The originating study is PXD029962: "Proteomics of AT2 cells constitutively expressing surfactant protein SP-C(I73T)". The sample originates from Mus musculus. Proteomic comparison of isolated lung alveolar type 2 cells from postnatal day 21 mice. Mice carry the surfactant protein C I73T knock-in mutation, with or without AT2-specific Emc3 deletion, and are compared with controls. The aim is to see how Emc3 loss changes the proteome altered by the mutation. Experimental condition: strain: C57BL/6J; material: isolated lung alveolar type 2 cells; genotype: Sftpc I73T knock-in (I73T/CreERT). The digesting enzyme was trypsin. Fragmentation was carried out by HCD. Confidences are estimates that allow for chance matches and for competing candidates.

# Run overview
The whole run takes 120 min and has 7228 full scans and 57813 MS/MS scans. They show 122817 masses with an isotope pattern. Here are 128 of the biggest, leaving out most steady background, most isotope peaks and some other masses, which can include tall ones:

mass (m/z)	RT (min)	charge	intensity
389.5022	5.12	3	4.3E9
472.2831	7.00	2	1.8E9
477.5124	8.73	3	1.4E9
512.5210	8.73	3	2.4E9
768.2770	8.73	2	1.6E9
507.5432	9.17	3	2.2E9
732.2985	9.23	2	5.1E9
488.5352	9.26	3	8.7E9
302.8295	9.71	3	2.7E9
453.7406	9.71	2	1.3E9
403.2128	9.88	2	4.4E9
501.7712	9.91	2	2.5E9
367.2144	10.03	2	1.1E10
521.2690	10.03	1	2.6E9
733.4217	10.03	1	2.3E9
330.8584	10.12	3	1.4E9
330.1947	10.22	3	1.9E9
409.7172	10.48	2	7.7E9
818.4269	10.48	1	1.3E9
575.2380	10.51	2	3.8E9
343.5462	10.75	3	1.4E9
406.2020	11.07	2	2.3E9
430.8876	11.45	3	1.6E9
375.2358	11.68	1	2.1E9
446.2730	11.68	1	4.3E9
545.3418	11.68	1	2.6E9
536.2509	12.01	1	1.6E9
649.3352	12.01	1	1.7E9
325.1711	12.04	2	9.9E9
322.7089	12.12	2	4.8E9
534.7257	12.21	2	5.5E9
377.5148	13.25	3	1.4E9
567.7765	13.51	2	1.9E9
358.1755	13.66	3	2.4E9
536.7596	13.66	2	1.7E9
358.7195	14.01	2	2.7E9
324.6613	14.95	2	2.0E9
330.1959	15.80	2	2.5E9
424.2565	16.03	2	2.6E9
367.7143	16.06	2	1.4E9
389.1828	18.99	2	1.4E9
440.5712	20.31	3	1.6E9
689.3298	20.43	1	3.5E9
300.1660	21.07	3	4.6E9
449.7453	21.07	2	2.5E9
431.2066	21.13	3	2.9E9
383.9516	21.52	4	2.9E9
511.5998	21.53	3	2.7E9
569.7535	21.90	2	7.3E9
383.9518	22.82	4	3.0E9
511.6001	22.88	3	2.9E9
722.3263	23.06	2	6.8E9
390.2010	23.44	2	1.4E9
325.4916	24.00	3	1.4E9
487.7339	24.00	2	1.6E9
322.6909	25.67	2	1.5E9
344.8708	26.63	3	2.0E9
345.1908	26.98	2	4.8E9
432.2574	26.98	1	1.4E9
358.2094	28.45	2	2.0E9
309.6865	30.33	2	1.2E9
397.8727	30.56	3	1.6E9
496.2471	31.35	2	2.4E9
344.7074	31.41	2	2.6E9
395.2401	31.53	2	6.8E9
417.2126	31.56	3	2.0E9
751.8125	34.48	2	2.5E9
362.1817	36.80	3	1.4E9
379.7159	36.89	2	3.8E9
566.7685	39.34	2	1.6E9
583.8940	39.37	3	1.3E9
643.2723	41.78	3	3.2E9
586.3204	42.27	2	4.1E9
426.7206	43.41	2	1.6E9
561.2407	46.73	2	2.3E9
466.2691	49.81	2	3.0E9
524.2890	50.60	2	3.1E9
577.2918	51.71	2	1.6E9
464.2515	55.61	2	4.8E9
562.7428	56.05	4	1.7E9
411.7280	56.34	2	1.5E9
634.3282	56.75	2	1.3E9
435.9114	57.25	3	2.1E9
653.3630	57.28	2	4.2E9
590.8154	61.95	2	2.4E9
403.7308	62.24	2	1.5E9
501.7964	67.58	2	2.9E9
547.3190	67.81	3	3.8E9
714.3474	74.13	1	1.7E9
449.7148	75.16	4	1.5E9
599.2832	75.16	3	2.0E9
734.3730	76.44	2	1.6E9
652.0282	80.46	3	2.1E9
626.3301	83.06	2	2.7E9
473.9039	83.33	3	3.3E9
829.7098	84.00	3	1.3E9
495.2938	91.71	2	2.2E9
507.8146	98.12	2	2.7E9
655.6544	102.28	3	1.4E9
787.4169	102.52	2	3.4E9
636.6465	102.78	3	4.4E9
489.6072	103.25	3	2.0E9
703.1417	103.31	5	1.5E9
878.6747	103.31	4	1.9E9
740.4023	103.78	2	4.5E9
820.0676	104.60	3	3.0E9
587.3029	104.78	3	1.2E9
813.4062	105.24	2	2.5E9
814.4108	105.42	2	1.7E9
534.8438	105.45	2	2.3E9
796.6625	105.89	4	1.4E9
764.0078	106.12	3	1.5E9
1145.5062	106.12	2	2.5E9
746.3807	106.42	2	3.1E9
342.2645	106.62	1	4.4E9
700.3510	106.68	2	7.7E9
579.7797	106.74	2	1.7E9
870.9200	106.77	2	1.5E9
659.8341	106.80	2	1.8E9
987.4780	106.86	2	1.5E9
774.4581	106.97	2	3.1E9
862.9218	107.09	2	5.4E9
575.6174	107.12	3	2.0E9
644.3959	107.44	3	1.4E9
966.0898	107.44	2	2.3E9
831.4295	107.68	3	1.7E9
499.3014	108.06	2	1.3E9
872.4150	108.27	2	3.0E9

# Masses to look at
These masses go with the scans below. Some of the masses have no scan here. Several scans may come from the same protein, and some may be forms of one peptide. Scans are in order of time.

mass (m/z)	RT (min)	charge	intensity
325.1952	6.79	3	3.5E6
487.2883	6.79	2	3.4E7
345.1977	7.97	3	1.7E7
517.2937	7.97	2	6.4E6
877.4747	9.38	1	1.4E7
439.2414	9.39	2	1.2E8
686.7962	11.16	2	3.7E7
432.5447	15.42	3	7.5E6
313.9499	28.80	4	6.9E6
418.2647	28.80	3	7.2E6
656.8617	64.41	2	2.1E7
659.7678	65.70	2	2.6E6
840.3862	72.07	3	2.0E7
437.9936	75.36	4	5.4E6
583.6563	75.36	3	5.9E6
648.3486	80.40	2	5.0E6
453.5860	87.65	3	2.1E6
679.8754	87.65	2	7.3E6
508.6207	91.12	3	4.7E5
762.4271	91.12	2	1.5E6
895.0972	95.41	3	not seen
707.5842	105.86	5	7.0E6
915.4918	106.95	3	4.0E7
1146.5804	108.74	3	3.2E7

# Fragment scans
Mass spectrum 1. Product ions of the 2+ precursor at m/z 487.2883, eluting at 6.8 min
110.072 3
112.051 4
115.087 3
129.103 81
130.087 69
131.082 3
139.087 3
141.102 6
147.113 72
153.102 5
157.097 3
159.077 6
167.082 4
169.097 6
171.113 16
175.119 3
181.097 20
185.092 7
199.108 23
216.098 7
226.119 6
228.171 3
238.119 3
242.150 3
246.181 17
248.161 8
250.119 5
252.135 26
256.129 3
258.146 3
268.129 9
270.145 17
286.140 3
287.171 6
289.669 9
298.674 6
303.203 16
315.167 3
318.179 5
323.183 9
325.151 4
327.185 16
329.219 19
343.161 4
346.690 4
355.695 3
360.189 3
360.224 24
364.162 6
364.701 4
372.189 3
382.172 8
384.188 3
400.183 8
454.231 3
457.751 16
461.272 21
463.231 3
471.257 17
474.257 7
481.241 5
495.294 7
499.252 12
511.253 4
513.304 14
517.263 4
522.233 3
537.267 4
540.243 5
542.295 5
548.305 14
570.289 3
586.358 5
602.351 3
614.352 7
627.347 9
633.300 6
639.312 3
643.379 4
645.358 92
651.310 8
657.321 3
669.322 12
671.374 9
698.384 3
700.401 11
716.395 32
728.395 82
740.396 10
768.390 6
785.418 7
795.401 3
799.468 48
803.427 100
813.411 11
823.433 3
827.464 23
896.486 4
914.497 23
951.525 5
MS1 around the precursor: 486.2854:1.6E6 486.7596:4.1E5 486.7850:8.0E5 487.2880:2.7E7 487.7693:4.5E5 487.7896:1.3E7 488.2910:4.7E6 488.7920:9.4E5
Match: K(me3)SAPSTGGVK (confidence 90%)
Source protein: Histone H3.3 (H3-3a, P84244) (or a close relative)
Identified fragments: 129.103 y1-H2O | 130.087 y1-NH3 | 131.082 internal SA-CO | 141.102 internal AP-CO | 147.113 y1 | 157.097 internal GV | 159.077 internal SA | 167.082 internal PS-H2O | 169.097 internal AP | 185.092 internal PS | 216.098 internal TGG | 228.171 y2-H2O | 238.119 internal SAP-H2O | 246.181 y2 | 256.129 internal SAP | 268.129 internal PST-H2O | 286.140 internal PST | 298.674 b6-H2O^2 | 303.203 y3 | 315.167 internal TGGV | 323.183 y7^2 | 327.185 b7-H2O^2 | 329.219 b3 | 343.161 internal SAPS | 355.695 b8-H2O^2 | 360.224 y4 | 364.701 b8^2 | 400.183 internal PSTGG | 461.272 y5 | 495.294 b5-H2O | 499.252 internal PSTGGV | 513.304 b5 | 548.305 y6 | 586.358 a6 | 614.352 b6 | 627.347 y7-H2O | 643.379 a7 | 645.358 y7 | 671.374 b7 | 698.384 y8-H2O | 700.401 a8 | 716.395 y8 | 728.395 b8 | 785.418 y9-H2O | 799.468 a9 | 803.427 y9 | 827.464 b9

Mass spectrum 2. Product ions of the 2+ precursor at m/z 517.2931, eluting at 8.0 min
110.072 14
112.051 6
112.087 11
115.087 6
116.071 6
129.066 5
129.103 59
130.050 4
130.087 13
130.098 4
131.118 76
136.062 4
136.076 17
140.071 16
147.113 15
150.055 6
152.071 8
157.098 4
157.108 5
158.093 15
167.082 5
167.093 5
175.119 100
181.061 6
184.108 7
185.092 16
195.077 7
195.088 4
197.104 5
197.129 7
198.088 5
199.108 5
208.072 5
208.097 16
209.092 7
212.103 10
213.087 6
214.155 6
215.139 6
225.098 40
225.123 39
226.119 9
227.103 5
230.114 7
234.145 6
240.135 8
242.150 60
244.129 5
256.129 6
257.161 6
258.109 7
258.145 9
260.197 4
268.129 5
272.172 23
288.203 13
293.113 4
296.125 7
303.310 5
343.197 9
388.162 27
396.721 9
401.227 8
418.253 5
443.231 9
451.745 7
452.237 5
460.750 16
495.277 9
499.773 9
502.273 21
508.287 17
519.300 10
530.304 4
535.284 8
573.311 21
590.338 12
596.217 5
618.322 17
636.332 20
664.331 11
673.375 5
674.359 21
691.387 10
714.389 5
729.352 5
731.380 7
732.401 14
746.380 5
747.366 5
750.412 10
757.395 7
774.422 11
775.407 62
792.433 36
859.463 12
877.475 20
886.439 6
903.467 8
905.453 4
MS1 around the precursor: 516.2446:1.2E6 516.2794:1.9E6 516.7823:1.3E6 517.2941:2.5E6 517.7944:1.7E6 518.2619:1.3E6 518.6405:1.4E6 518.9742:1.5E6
Match: LQTTATSRR (confidence 99%)
Source protein: Fatty acid synthase (Fasn, P19096)
Identified fragments: 112.087 imm. R-NH3 | 157.108 y1-H2O | 158.093 y1-NH3 | 175.119 y1 | 212.103 internal QT-H2O | 214.155 a2 | 225.123 b2-NH3 | 230.114 internal QT | 242.150 b2 | 343.197 b3 | 396.721 y7^2 | 401.227 y3-NH3 | 418.253 y3 | 451.745 y8-H2O^2 | 452.237 y8-NH3^2 | 460.750 y8^2 | 502.273 y4-NH3 | 508.287 prec-H2O^2 | 519.300 y4 | 573.311 y5-NH3 | 590.338 y5 | 673.375 y6-H2O | 674.359 y6-NH3 | 691.387 y6 | 774.422 y7-H2O | 775.407 y7-NH3 | 792.433 y7 | 859.463 b8 | 903.467 y8-NH3

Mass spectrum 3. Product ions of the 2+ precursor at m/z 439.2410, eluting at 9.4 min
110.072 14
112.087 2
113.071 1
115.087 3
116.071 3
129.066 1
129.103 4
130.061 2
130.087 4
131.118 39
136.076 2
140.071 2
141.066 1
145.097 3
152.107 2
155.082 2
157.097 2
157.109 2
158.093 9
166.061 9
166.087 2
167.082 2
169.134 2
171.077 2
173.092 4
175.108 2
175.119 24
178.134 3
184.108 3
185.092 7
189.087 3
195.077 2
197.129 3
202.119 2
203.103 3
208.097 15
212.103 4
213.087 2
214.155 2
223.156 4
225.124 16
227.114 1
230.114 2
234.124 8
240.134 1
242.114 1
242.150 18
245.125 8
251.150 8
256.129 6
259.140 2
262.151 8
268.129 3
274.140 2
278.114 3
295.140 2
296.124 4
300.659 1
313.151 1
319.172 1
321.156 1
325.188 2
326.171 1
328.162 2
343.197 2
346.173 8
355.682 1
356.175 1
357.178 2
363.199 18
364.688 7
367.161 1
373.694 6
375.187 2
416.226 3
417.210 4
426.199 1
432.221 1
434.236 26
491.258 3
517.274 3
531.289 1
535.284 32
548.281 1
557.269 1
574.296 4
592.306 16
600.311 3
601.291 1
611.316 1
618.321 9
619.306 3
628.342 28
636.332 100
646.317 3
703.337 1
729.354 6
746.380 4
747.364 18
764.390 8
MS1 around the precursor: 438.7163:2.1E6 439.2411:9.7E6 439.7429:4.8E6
Compared with scan 2, the neutral mass is about 156.10 Da lighter. The peaks in common include scan 2's b2, b3 and y1. Moved by the same mass: that scan's y3 to 262.151 (y2 here), y4 to 363.199 (y3 here), y5 to 434.236 (y4 here), y6 to 535.284 (y5 here), y7 to 636.332 (y6 here).
Match: LQTTATSR (confidence 99%)
Source protein: Fatty acid synthase (Fasn, P19096)
Identified fragments: 112.087 imm. R-NH3 | 145.097 internal TA-CO | 155.082 internal TA-H2O | 157.109 y1-H2O | 158.093 y1-NH3 | 171.077 internal TS-H2O | 173.092 internal TA | 175.108 internal TT-CO | 175.119 y1 | 185.092 internal TT-H2O | 189.087 internal TS | 202.119 internal QT-CO | 203.103 internal TT | 212.103 internal QT-H2O | 214.155 a2 | 225.124 b2-NH3 | 230.114 internal QT | 242.150 b2 | 245.125 y2-NH3 | 256.129 internal TTA-H2O | 259.140 y5-H2O^2 | 262.151 y2 | 274.140 internal TTA | 325.188 b3-H2O | 326.171 b3-NH3 | 343.197 b3 | 346.173 y3-NH3 | 363.199 y3 | 373.694 y7-H2O^2 | 375.187 internal TTAT | 416.226 y4-H2O | 417.210 y4-NH3 | 434.236 y4 | 517.274 y5-H2O | 535.284 y5 | 618.321 y6-H2O | 619.306 y6-NH3 | 636.332 y6 | 746.380 y7-H2O | 747.364 y7-NH3 | 764.390 y7

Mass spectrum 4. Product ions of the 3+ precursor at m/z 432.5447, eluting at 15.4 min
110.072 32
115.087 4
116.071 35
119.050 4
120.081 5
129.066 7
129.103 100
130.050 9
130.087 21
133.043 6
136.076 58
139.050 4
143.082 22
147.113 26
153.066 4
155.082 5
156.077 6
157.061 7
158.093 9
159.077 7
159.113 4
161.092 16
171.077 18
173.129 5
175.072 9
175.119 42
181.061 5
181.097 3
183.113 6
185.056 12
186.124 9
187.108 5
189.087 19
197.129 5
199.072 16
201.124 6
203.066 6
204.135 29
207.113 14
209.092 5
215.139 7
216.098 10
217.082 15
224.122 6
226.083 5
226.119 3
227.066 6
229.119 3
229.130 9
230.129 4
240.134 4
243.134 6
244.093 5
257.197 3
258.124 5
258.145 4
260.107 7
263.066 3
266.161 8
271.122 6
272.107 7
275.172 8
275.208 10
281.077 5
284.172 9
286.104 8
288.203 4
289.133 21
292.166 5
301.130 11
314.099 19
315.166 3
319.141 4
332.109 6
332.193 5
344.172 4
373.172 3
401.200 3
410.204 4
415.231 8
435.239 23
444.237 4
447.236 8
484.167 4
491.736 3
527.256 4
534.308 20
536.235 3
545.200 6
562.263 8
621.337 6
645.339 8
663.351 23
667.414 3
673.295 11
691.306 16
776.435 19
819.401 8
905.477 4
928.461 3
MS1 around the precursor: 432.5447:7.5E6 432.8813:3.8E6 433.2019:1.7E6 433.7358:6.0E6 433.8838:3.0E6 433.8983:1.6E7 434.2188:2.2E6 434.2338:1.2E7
Match: STDSEIEVC(cam)KK (confidence 99%)
Source protein: Coiled-coil domain-containing protein 40 (Ccdc40, Q8BI79)
Identified fragments: 129.103 y1-H2O | 130.087 y1-NH3 | 133.043 imm. C(cam) | 147.113 y1 | 161.092 a2 | 171.077 b2-H2O | 189.087 b2 | 257.197 y2-H2O | 275.208 y2 | 286.104 b3-H2O | 314.099 internal DSE-H2O | 332.109 internal DSE | 435.239 y3 | 444.237 y7-H2O^2 | 534.308 y4 | 645.339 y5-H2O | 663.351 y5 | 776.435 y6 | 905.477 y7

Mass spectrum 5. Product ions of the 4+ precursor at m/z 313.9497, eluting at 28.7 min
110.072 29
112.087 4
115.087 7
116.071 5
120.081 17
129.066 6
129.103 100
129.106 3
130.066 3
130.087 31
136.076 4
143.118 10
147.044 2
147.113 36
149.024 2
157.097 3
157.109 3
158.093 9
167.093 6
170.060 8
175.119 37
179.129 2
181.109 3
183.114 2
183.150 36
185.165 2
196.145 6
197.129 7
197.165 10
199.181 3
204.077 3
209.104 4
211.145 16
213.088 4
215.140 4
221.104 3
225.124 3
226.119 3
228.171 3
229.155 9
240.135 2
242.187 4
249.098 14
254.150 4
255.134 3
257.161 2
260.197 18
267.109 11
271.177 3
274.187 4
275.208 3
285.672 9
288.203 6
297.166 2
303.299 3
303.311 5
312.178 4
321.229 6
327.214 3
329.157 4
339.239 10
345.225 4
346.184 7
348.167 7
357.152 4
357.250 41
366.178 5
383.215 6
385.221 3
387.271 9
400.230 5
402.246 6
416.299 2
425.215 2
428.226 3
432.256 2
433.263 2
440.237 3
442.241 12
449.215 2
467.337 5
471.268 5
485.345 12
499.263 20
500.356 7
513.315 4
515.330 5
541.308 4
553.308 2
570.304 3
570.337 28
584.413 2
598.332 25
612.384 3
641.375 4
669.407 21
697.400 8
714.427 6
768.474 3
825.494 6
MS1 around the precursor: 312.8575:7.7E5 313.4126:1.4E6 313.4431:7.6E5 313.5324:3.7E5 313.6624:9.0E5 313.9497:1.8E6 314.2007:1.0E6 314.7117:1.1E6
Match: AGIRDGVVKPLK (confidence 99%)
Source protein: Fatty acid synthase (Fasn, P19096)
Identified fragments: 112.087 imm. R-NH3 | 129.066 b2 | 129.103 y1-H2O | 130.087 y1-NH3 | 147.113 y1 | 179.129 y3^2 | 242.187 y2-H2O | 260.197 y2 | 339.239 y3-H2O | 357.250 y3 | 467.337 y4-H2O | 485.345 y4 | 570.304 b6 | 584.413 y5

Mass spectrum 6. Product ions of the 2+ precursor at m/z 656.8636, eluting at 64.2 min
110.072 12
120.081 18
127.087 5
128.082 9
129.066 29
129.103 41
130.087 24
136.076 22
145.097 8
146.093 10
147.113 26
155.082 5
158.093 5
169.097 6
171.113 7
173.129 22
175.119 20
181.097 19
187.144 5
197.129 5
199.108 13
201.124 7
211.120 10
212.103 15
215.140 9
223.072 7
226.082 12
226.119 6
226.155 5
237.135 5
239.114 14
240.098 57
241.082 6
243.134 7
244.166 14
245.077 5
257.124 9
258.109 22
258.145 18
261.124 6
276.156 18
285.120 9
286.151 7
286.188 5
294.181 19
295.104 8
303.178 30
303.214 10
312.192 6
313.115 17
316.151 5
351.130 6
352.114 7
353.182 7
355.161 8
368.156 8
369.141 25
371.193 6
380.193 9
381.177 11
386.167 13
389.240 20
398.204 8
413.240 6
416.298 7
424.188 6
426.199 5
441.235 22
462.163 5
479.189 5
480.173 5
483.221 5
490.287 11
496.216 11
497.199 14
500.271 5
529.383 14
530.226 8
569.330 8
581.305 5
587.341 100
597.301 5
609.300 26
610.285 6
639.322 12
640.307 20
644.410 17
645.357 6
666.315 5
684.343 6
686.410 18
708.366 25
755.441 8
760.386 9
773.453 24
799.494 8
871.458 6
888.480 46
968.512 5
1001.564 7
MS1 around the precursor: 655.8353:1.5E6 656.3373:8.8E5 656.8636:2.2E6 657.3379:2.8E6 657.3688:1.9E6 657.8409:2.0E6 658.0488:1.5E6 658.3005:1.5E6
Match: QQEQLVPTLEK (confidence 99%)
Source protein: Fatty acid synthase (Fasn, P19096)
Identified fragments: 129.103 y1-H2O | 130.087 y1-NH3 | 147.113 y1 | 239.114 b2-H2O | 240.098 b2-NH3 | 257.124 b2 | 258.145 y2-H2O | 276.156 y2 | 294.181 internal PTL-H2O | 312.192 internal PTL | 353.182 internal EQL-H2O | 368.156 b3-H2O | 369.141 b3-NH3 | 371.193 internal EQL | 386.167 b3 | 389.240 y3 | 441.235 internal PTLE | 490.287 y4 | 496.216 b4-H2O | 497.199 b4-NH3 | 569.330 y5-H2O | 587.341 y5 | 609.300 b5-H2O | 610.285 b5-NH3 | 686.410 y6 | 708.366 b6-H2O | 799.494 y7

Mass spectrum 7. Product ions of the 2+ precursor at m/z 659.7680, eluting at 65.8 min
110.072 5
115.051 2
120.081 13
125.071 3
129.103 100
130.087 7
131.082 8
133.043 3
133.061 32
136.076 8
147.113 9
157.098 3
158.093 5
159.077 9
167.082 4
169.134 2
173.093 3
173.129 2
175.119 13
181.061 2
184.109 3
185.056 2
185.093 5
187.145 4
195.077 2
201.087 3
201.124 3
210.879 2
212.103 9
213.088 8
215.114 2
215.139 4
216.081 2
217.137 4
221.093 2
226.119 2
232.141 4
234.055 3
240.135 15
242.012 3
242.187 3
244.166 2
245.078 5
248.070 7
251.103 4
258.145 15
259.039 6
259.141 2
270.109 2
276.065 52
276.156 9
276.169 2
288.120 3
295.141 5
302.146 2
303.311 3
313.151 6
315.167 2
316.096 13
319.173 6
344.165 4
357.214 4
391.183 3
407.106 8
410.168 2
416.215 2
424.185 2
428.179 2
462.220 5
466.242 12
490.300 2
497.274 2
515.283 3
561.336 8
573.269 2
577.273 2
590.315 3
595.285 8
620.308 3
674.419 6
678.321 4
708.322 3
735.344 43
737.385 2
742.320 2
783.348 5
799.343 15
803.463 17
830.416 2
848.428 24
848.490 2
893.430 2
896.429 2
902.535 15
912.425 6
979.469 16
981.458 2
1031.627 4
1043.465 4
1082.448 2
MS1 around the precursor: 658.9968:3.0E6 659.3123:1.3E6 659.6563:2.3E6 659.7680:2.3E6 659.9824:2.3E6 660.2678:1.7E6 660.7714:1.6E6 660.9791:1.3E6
Match: DC(cam)MLGM(ox)EFSGR (confidence 99%)
Source protein: Fatty acid synthase (Fasn, P19096)
Identified fragments: 120.081 imm. F | 133.043 imm. C(cam) | 158.093 y1-NH3 | 175.119 y1 | 215.114 y2-NH3 | 232.141 y2 | 248.070 a2 | 276.065 b2 | 302.146 y3-NH3 | 319.173 y3 | 407.106 b3 | 466.242 y4 | 577.273 y5-H2O | 595.285 y5 | 678.321 y6-CH4SO | 735.344 y7-CH4SO | 742.320 y6 | 799.343 y7 | 848.428 y8-CH4SO | 912.425 y8 | 979.469 y9-CH4SO | 1043.465 y9

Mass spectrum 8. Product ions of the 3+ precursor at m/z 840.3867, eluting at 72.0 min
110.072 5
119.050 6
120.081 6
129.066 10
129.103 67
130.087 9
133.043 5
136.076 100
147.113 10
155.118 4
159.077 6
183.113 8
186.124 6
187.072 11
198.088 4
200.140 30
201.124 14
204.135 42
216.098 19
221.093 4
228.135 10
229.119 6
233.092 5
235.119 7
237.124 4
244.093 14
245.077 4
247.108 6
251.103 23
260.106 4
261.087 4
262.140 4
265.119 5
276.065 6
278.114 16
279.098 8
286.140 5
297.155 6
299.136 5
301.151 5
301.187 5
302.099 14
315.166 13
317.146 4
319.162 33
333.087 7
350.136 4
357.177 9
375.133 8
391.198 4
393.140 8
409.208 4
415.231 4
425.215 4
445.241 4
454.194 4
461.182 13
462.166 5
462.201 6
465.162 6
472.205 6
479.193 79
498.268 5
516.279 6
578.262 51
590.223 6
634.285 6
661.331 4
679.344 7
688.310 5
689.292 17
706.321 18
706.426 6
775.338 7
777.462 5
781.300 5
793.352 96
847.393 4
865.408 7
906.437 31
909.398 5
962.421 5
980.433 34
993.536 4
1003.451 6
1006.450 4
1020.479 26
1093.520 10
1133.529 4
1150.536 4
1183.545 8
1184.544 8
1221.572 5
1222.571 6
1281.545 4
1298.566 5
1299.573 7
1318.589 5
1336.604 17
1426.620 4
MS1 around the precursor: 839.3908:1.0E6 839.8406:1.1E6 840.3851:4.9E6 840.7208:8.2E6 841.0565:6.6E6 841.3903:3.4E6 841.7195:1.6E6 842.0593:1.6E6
Match: AKTGGTYGEDLGADYNLSQVC(cam)DGK (confidence 99%)
Source protein: Fatty acid synthase (Fasn, P19096)
Identified fragments: 129.066 internal GA | 129.103 y1-H2O | 130.087 y1-NH3 | 133.043 imm. C(cam) | 136.076 imm. Y | 147.113 y1 | 159.077 internal TG | 183.113 b2-NH3 | 186.124 y2-H2O | 187.072 internal GE | 198.088 internal SQ-H2O | 200.140 b2 | 201.124 internal LS | 204.135 y2 | 216.098 internal SQ | 221.093 internal YG | 228.135 internal NL | 229.119 internal DL | 237.124 internal TY-CO | 244.093 internal GAD | 245.077 internal ED | 247.108 internal TY-H2O | 251.103 internal DY-CO | 260.106 internal VC(cam) | 265.119 internal TY | 276.065 internal C(cam)D | 278.114 internal YN | 279.098 internal DY | 286.140 internal DLG | 297.155 internal NLS-H2O | 301.151 y3-H2O | 301.187 b3 | 302.099 internal GED | 315.166 internal NLS | 317.146 internal TGGT | 319.162 y3 | 333.087 internal C(cam)DG | 350.136 internal YGE | 357.177 internal DLGA | 375.133 internal VC(cam)D | 391.198 internal YNL | 393.140 internal DYN | 415.231 b5 | 461.182 y4-H2O | 462.166 y4-NH3 | 465.162 internal YGED | 479.193 y4 | 498.268 b6-H2O | 516.279 b6 | 578.262 y5 | 661.331 b7-H2O | 679.344 b7 | 688.310 y6-H2O | 689.292 y6-NH3 | 706.321 y6 | 775.338 y7-H2O | 793.352 y7 | 847.393 b9-H2O | 865.408 b9 | 906.437 y8 | 962.421 b10-H2O | 980.433 b10 | 1003.451 y9-NH3 | 1020.479 y9 | 1093.520 b11 | 1150.536 b12 | 1183.545 y10 | 1184.544 y10+i | 1221.572 b13 | 1222.571 b13+i | 1281.545 y11-NH3 | 1298.566 y11 | 1299.573 y11+i | 1318.589 b14-H2O | 1336.604 b14 | 1426.620 y13

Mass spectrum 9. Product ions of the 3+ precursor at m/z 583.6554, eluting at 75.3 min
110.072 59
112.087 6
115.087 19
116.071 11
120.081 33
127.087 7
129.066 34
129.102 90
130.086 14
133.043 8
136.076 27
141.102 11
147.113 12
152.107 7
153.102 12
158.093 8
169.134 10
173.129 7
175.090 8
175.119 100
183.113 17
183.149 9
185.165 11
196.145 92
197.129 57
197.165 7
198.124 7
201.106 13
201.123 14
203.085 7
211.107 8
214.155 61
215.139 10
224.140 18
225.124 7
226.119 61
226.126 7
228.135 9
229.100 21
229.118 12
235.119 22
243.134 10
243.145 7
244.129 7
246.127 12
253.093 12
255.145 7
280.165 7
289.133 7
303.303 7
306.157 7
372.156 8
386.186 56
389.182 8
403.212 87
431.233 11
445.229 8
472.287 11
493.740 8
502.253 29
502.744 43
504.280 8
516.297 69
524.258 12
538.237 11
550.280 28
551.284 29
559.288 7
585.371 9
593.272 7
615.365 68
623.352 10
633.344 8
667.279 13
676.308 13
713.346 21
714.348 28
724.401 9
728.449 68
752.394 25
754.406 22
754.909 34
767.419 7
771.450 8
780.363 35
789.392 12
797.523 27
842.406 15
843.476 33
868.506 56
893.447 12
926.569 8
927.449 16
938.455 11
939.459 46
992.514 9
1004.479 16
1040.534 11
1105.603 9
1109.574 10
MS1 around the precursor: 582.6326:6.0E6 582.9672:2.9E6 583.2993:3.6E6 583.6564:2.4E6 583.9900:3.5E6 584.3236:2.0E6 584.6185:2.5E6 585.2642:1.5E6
Match: QILEREHDLVLPMR (confidence 99%)
Source protein: Fatty acid synthase (Fasn, P19096)
Identified fragments: 110.072 imm. H | 112.087 imm. R-NH3 | 158.093 y1-NH3 | 175.119 y1 | 214.155 a2 | 224.140 b2-H2O | 225.124 b2-NH3 | 289.133 y2-NH3 | 306.157 y2 | 386.186 y3-NH3 | 403.212 y3 | 445.229 b7-NH3^2 | 502.253 b8-H2O^2 | 502.744 b8-NH3^2 | 516.297 y4 | 538.237 internal REHD | 559.288 b9-NH3^2 | 615.365 y5 | 623.352 b5-NH3 | 633.344 y10^2 | 728.449 y6 | 752.394 b6-NH3 | 754.406 y12^2 | 754.909 y12^2+i | 843.476 y7 | 1004.479 b8-NH3 | 1109.574 y9

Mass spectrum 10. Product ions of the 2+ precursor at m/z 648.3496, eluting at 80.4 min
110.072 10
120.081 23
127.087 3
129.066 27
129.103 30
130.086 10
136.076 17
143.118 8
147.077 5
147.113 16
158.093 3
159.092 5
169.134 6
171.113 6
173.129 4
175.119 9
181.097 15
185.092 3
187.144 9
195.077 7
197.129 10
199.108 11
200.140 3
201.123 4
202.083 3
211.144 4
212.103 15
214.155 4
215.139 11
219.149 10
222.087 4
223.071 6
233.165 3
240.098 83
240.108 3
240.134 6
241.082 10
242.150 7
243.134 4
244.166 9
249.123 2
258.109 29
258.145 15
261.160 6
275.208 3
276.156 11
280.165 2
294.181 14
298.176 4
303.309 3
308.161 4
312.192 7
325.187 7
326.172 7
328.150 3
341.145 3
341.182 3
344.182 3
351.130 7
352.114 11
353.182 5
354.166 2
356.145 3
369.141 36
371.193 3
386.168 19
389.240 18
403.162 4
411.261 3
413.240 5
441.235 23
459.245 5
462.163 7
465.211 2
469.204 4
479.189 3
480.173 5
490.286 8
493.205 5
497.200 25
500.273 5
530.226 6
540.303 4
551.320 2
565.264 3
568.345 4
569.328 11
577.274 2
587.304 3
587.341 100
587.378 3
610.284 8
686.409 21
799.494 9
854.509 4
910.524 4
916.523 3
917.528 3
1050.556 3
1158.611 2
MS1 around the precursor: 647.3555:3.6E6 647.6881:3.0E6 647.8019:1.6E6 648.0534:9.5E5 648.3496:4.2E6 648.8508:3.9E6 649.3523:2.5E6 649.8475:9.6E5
Compared with scan 6, this peptide measures about 17.03 Da lighter. Shared peaks include scan 6's y1, y2, y3, y4, y5, y6 and y7. Shifted by that mass: that scan's b2 to 240.098, b3 to 369.141.
Match: (pyro)-QQEQLVPTLEK (confidence 99%)
Source protein: Fatty acid synthase (Fasn, P19096)
Identified fragments: 129.103 y1-H2O | 130.086 y1-NH3 | 147.113 y1 | 169.134 internal VP-CO | 171.113 internal PT-CO | 181.097 internal PT-H2O | 187.144 internal TL-CO | 197.129 internal VP | 199.108 internal PT | 212.103 a2 | 214.155 internal QL-CO | 215.139 internal TL | 222.087 b2-H2O | 223.071 b2-NH3 | 240.098 b2 | 242.150 internal QL | 243.134 internal LE | 258.109 internal QE | 258.145 y2-H2O | 276.156 y2 | 280.165 internal VPT-H2O | 294.181 internal PTL-H2O | 298.176 internal VPT | 312.192 internal PTL | 326.172 internal TLE-H2O | 341.145 a3 | 344.182 internal TLE | 351.130 b3-H2O | 352.114 b3-NH3 | 353.182 internal EQL-H2O | 369.141 b3 | 371.193 internal EQL | 386.168 internal QEQ | 389.240 y3 | 411.261 internal LVPT | 441.235 internal PTLE | 469.204 a4 | 479.189 b4-H2O | 480.173 b4-NH3 | 490.286 y4 | 497.200 b4 | 569.328 y5-H2O | 587.341 y5 | 610.284 b5 | 686.409 y6 | 799.494 y7 | 910.524 y8-NH3

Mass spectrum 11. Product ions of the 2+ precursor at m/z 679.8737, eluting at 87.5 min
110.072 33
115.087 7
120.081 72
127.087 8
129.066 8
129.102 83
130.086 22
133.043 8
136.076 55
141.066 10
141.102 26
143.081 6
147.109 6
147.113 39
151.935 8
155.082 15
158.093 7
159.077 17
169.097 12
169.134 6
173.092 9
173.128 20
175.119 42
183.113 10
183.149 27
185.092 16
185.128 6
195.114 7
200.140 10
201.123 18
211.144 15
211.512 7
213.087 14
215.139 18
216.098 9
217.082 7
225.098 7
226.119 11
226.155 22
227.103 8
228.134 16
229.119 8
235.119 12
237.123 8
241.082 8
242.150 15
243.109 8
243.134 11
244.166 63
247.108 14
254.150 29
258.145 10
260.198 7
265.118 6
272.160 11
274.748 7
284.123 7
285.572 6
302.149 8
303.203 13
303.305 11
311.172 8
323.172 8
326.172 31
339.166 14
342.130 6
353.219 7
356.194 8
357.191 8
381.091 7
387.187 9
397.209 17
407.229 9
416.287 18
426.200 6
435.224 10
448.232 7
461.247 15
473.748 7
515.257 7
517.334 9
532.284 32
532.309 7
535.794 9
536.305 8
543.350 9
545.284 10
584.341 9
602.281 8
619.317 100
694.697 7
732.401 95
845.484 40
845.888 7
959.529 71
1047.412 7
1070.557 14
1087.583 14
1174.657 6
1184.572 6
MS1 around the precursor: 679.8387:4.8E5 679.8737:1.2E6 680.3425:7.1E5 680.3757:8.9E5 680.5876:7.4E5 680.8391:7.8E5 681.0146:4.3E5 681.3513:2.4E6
Match: ASLQNLLSASQAR (confidence 99%)
Source protein: Fumarylacetoacetase (Fah, P35505)
Identified fragments: 141.066 b2-H2O | 158.093 y1-NH3 | 159.077 b2 | 175.119 y1 | 244.166 a3 | 254.150 b3-H2O | 272.160 b3 | 356.194 internal LQN | 357.191 y3-NH3 | 461.247 y4 | 515.257 y5-NH3 | 532.284 y5 | 619.317 y6 | 732.401 y7 | 845.484 y8 | 959.529 y9 | 1070.557 y10-NH3 | 1087.583 y10

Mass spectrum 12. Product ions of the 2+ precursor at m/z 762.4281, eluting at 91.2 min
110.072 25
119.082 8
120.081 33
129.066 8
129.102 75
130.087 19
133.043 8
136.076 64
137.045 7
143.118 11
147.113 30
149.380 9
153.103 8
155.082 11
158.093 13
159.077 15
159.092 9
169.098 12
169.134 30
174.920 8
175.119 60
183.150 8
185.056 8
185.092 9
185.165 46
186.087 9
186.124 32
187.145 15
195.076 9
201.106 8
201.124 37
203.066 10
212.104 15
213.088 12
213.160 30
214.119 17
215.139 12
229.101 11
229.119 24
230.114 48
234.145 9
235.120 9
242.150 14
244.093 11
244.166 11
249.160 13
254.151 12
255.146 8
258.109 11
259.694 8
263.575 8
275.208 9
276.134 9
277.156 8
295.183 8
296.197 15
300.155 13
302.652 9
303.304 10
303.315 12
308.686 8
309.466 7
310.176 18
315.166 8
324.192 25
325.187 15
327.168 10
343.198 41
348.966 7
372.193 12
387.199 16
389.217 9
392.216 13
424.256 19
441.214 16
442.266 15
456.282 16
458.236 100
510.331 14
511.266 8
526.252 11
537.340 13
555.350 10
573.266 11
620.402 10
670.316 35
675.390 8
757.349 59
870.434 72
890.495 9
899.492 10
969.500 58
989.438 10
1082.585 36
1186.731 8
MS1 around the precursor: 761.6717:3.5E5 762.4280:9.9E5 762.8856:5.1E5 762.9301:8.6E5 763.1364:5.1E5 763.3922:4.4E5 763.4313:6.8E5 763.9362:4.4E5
Match: VLTQLVLSPDAPDR (confidence 99%)
Source protein: RNA polymerase II subunit A C-terminal domain phosphatase (Ctdp1, Q7TSG2)
Identified fragments: 158.093 y1-NH3 | 175.119 y1 | 185.165 a2 | 213.160 b2 | 296.197 b3-H2O | 325.187 internal LTQ-H2O | 343.198 internal LTQ | 387.199 y3 | 424.256 b4-H2O | 441.214 y4-NH3 | 442.266 b4 | 456.282 internal LTQL | 458.236 y4 | 537.340 b5-H2O | 555.350 b5 | 573.266 y5 | 670.316 y6 | 757.349 y7 | 870.434 y8 | 969.500 y9 | 1082.585 y10

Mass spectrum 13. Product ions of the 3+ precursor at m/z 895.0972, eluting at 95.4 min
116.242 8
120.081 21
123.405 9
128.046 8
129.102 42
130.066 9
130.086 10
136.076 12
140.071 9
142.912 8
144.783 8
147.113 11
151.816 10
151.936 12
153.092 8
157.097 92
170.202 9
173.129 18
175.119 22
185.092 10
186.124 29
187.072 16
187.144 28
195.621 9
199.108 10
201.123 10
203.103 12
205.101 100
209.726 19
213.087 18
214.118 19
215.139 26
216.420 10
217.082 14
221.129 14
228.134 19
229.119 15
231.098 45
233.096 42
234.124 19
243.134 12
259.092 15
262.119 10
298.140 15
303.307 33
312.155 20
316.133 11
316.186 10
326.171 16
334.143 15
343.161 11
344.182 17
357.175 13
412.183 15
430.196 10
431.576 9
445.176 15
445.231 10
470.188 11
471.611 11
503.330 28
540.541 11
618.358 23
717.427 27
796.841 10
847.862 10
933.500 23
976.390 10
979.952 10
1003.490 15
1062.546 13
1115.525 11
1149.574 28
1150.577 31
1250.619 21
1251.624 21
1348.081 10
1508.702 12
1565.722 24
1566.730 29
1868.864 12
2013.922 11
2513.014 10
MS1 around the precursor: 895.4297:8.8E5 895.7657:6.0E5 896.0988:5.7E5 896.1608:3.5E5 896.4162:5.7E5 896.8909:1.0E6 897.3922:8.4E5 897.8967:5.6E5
Match: TMTELNVESIGEETSETDVDSIRK (confidence 99%)
Source protein: Coiled-coil domain-containing protein 40 (Ccdc40, Q8BI79)
Identified fragments: 129.102 y1-H2O | 130.086 y1-NH3 | 147.113 y1 | 205.101 a2 | 233.096 b2 | 316.133 b3-H2O | 326.171 internal TEL-H2O | 334.143 b3 | 343.161 internal NVE | 344.182 internal TEL | 357.175 internal ELN | 430.196 internal NVES | 445.176 b4-H2O | 503.330 y4 | 618.358 y5 | 717.427 y6 | 933.500 y8 | 1062.546 y9 | 1149.574 y10 | 1150.577 y10+i | 1250.619 y11 | 1251.624 y11+i | 1508.702 y13 | 1565.722 y14 | 1566.730 y14+i

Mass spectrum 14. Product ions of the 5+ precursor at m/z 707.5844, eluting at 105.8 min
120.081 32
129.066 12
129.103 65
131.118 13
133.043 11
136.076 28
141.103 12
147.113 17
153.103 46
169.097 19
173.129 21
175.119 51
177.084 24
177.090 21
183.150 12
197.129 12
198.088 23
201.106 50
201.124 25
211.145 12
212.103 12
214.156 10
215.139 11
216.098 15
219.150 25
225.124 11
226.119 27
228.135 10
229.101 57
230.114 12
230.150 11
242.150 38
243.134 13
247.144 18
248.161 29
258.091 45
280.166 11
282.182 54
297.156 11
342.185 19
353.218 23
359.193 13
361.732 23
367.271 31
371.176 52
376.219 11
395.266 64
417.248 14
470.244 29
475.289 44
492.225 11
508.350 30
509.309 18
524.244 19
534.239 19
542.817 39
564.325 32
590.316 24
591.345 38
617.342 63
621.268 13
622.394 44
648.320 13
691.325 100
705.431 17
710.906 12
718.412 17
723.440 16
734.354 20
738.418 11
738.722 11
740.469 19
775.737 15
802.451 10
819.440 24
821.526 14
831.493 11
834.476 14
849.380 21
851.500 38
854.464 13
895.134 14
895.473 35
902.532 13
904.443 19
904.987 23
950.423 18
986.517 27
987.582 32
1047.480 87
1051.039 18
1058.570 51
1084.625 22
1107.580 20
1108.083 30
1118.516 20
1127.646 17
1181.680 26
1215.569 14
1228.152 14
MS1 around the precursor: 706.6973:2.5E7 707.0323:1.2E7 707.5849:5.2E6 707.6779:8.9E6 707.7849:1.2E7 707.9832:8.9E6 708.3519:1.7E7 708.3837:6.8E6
Match: IPALLNTQPMLQLEYTATDRHPQALKDVQTK (confidence 99%)
Source protein: Fatty acid synthase (Fasn, P19096)
Identified fragments: 129.103 y1-H2O | 136.076 imm. Y | 147.113 y1 | 183.150 a2 | 211.145 b2 | 230.150 y2-H2O | 248.161 y2 | 282.182 b3 | 297.156 internal PQA | 342.185 internal PML | 359.193 y3-NH3 | 367.271 a4 | 376.219 y3 | 395.266 b4 | 470.244 internal QPML | 475.289 y4 | 508.350 b5 | 509.309 internal PALLN | 564.325 y10^2 | 590.316 y5 | 622.394 b6 | 705.431 b7-H2O | 710.906 y12^2 | 718.412 y6 | 723.440 b7 | 738.722 y19^3 | 831.493 y7 | 834.476 b8-NH3 | 851.500 b8 | 854.464 y15^2 | 895.134 y23^3 | 895.473 y23^3+i | 902.532 y8 | 904.987 y16^2 | 986.517 y17^2 | 1051.039 y18^2 | 1107.580 y19^2 | 1108.083 y19^2+i | 1127.646 y10 | 1228.152 y21^2

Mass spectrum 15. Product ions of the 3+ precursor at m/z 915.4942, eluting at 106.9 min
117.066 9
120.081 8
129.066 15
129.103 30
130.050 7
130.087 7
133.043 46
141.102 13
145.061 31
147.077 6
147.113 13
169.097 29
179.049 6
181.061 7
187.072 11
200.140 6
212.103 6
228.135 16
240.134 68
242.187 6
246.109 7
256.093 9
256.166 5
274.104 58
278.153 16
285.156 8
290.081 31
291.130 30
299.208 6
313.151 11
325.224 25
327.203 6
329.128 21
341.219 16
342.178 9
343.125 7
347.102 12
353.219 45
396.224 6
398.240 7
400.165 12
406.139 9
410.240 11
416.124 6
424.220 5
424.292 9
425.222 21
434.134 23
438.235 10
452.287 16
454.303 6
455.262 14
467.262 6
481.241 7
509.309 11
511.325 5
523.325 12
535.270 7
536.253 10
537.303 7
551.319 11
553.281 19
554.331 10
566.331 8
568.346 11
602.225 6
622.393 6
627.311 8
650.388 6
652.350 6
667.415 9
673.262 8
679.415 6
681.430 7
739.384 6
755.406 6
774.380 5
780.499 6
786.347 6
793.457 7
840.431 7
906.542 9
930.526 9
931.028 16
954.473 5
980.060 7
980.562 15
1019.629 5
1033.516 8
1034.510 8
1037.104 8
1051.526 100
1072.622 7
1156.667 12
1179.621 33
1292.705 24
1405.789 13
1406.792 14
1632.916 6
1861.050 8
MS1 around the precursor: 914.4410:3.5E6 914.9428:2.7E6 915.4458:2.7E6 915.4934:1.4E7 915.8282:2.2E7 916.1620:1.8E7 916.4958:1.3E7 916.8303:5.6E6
Match: SGEC(cam)PAALVGGINLLLKPNTSVQFMK (confidence 99%)
Source protein: Fatty acid synthase (Fasn, P19096)
Identified fragments: 117.066 a2 | 120.081 imm. F | 129.103 y1-H2O | 130.087 y1-NH3 | 133.043 imm. C(cam) | 145.061 b2 | 147.113 y1 | 228.135 internal GGI | 240.134 internal PAA | 246.109 a3 | 256.093 b3-H2O | 256.166 internal AAL | 274.104 b3 | 278.153 y2 | 285.156 internal GIN | 313.151 internal PNT | 327.203 internal LVGG | 329.128 internal C(cam)PA | 341.219 internal INL | 342.178 internal GGIN | 347.102 internal GEC(cam) | 353.219 internal PAAL | 398.240 internal GINL | 400.165 internal C(cam)PAA | 406.139 a4 | 416.124 b4-H2O | 425.222 y3 | 434.134 b4 | 452.287 internal PAALV | 454.303 internal INLL | 509.309 internal PAALVG | 535.270 y4-H2O | 536.253 y4-NH3 | 553.281 y4 | 602.225 b6 | 627.311 internal PNTSVQ | 652.350 y5 | 673.262 b7 | 739.384 y6 | 786.347 b8 | 840.431 y7 | 930.526 y17^2 | 931.028 y17^2+i | 954.473 y8 | 980.060 y18^2 | 980.562 y18^2+i | 1033.516 y9-H2O | 1034.510 y9-H2O+i | 1051.526 y9 | 1179.621 y10 | 1292.705 y11 | 1405.789 y12 | 1406.792 y12+i | 1632.916 y14

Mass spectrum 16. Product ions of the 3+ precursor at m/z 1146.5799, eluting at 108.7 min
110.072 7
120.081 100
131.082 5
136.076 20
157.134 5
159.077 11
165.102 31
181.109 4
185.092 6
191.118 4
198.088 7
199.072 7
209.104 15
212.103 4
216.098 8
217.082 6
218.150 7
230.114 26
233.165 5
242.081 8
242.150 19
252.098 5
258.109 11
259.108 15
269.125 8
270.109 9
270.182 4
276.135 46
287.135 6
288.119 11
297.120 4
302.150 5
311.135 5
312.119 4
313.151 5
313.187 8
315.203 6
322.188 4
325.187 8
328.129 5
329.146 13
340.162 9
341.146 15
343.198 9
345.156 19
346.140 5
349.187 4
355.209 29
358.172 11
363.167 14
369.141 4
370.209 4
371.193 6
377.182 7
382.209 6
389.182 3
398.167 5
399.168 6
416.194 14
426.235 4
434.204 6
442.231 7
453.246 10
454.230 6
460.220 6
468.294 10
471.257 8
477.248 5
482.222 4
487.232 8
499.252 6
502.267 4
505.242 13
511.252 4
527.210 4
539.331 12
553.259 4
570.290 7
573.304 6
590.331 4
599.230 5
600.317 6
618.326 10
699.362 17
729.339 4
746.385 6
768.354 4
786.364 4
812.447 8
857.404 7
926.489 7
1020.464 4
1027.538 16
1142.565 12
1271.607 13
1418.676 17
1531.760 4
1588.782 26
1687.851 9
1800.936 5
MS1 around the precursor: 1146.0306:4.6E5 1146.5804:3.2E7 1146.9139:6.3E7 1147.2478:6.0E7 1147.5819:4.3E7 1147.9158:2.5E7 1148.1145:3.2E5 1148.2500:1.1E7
Match: FQSAAIGALQEASEAYLVGLFEDTNLC(cam)AIHAK (confidence 99%)
Source protein: Histone H3.3 (H3-3a, P84244) (or a close relative)
Identified fragments: 110.072 imm. H | 120.081 imm. F | 131.082 internal SA-CO | 136.076 imm. Y | 159.077 internal SA | 181.109 internal HA-CO | 198.088 internal QS-H2O | 199.072 internal SE-H2O | 209.104 internal HA | 212.103 internal SAA-H2O | 216.098 internal QS | 217.082 internal SE | 218.150 y2 | 230.114 internal SAA | 242.150 internal LQ | 258.109 internal QE | 259.108 b2-NH3 | 269.125 internal QSA-H2O | 270.109 internal EAS-H2O | 270.182 internal LVG | 276.135 b2 | 287.135 internal QSA | 288.119 internal EAS | 311.135 internal QEA-H2O | 313.187 internal ALQ | 322.188 internal AIH | 329.146 internal QEA | 343.198 internal SAAI | 345.156 b3-H2O | 346.140 b3-NH3 | 355.209 y3 | 358.172 internal QSAA | 363.167 b3 | 370.209 internal GALQ | 371.193 internal LQE | 416.194 b4-H2O | 434.204 b4 | 442.231 internal ALQE | 468.294 y4 | 477.248 a5 | 482.222 internal C(cam)AIH | 487.232 b5-H2O | 505.242 b5 | 539.331 y5 | 590.331 a6 | 600.317 b6-H2O | 618.326 b6 | 699.362 y6 | 746.385 b8 | 812.447 y7 | 926.489 y8 | 1027.538 y9 | 1142.565 y10 | 1271.607 y11 | 1418.676 y12 | 1531.760 y13 | 1588.782 y14 | 1687.851 y15 | 1800.936 y16

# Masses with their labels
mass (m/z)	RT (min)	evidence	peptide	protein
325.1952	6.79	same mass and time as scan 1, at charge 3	K(me3)SAPSTGGVK	H3-3a (or a close relative)
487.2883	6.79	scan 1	K(me3)SAPSTGGVK	H3-3a (or a close relative)
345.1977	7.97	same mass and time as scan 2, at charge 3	LQTTATSRR	Fasn
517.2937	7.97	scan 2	LQTTATSRR	Fasn
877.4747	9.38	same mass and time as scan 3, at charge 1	LQTTATSR	Fasn
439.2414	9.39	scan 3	LQTTATSR	Fasn
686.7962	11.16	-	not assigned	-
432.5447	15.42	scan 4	STDSEIEVC(cam)KK	Ccdc40
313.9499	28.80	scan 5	AGIRDGVVKPLK	Fasn
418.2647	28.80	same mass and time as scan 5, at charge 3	AGIRDGVVKPLK	Fasn
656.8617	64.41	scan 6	QQEQLVPTLEK	Fasn
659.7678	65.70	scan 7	DC(cam)MLGM(ox)EFSGR	Fasn
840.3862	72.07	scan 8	AKTGGTYGEDLGADYNLSQVC(cam)DGK	Fasn
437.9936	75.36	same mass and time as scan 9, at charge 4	QILEREHDLVLPMR	Fasn
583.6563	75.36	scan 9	QILEREHDLVLPMR	Fasn
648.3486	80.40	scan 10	(pyro)-QQEQLVPTLEK	Fasn
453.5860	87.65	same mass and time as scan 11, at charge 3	ASLQNLLSASQAR	Fah
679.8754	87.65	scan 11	ASLQNLLSASQAR	Fah
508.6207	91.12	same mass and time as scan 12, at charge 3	VLTQLVLSPDAPDR	Ctdp1
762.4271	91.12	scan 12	VLTQLVLSPDAPDR	Ctdp1
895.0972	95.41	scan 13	TMTELNVESIGEETSETDVDSIRK	Ccdc40
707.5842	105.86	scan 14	IPALLNTQPMLQLEYTATDRHPQALKDVQTK	Fasn
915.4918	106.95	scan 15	SGEC(cam)PAALVGGINLLLKPNTSVQFMK	Fasn
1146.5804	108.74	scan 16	FQSAAIGALQEASEAYLVGLFEDTNLC(cam)AIHAK	H3-3a (or a close relative)

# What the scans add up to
- Scans 1 and 16: 2 peptides of Histone H3.3 (H3-3a, P84244). These scans cover residues 28-37 and 85-116 of its 136 residues. Each could also come from a close relative.
- Scans 2, 3, 5, 6, 7, 8, 9, 10, 14 and 15: 9 peptides of Fatty acid synthase (Fasn, P19096). These scans cover residues 177-202, 1098-1117, 1251-1281, 1589-1599, 1809-1820, 2158-2171 and 2441-2464 of its 2504 residues.
- Scans 4 and 13: 2 peptides of Coiled-coil domain-containing protein 40 (Ccdc40, Q8BI79). These scans cover residues 85-108 and 579-589 of its 1192 residues.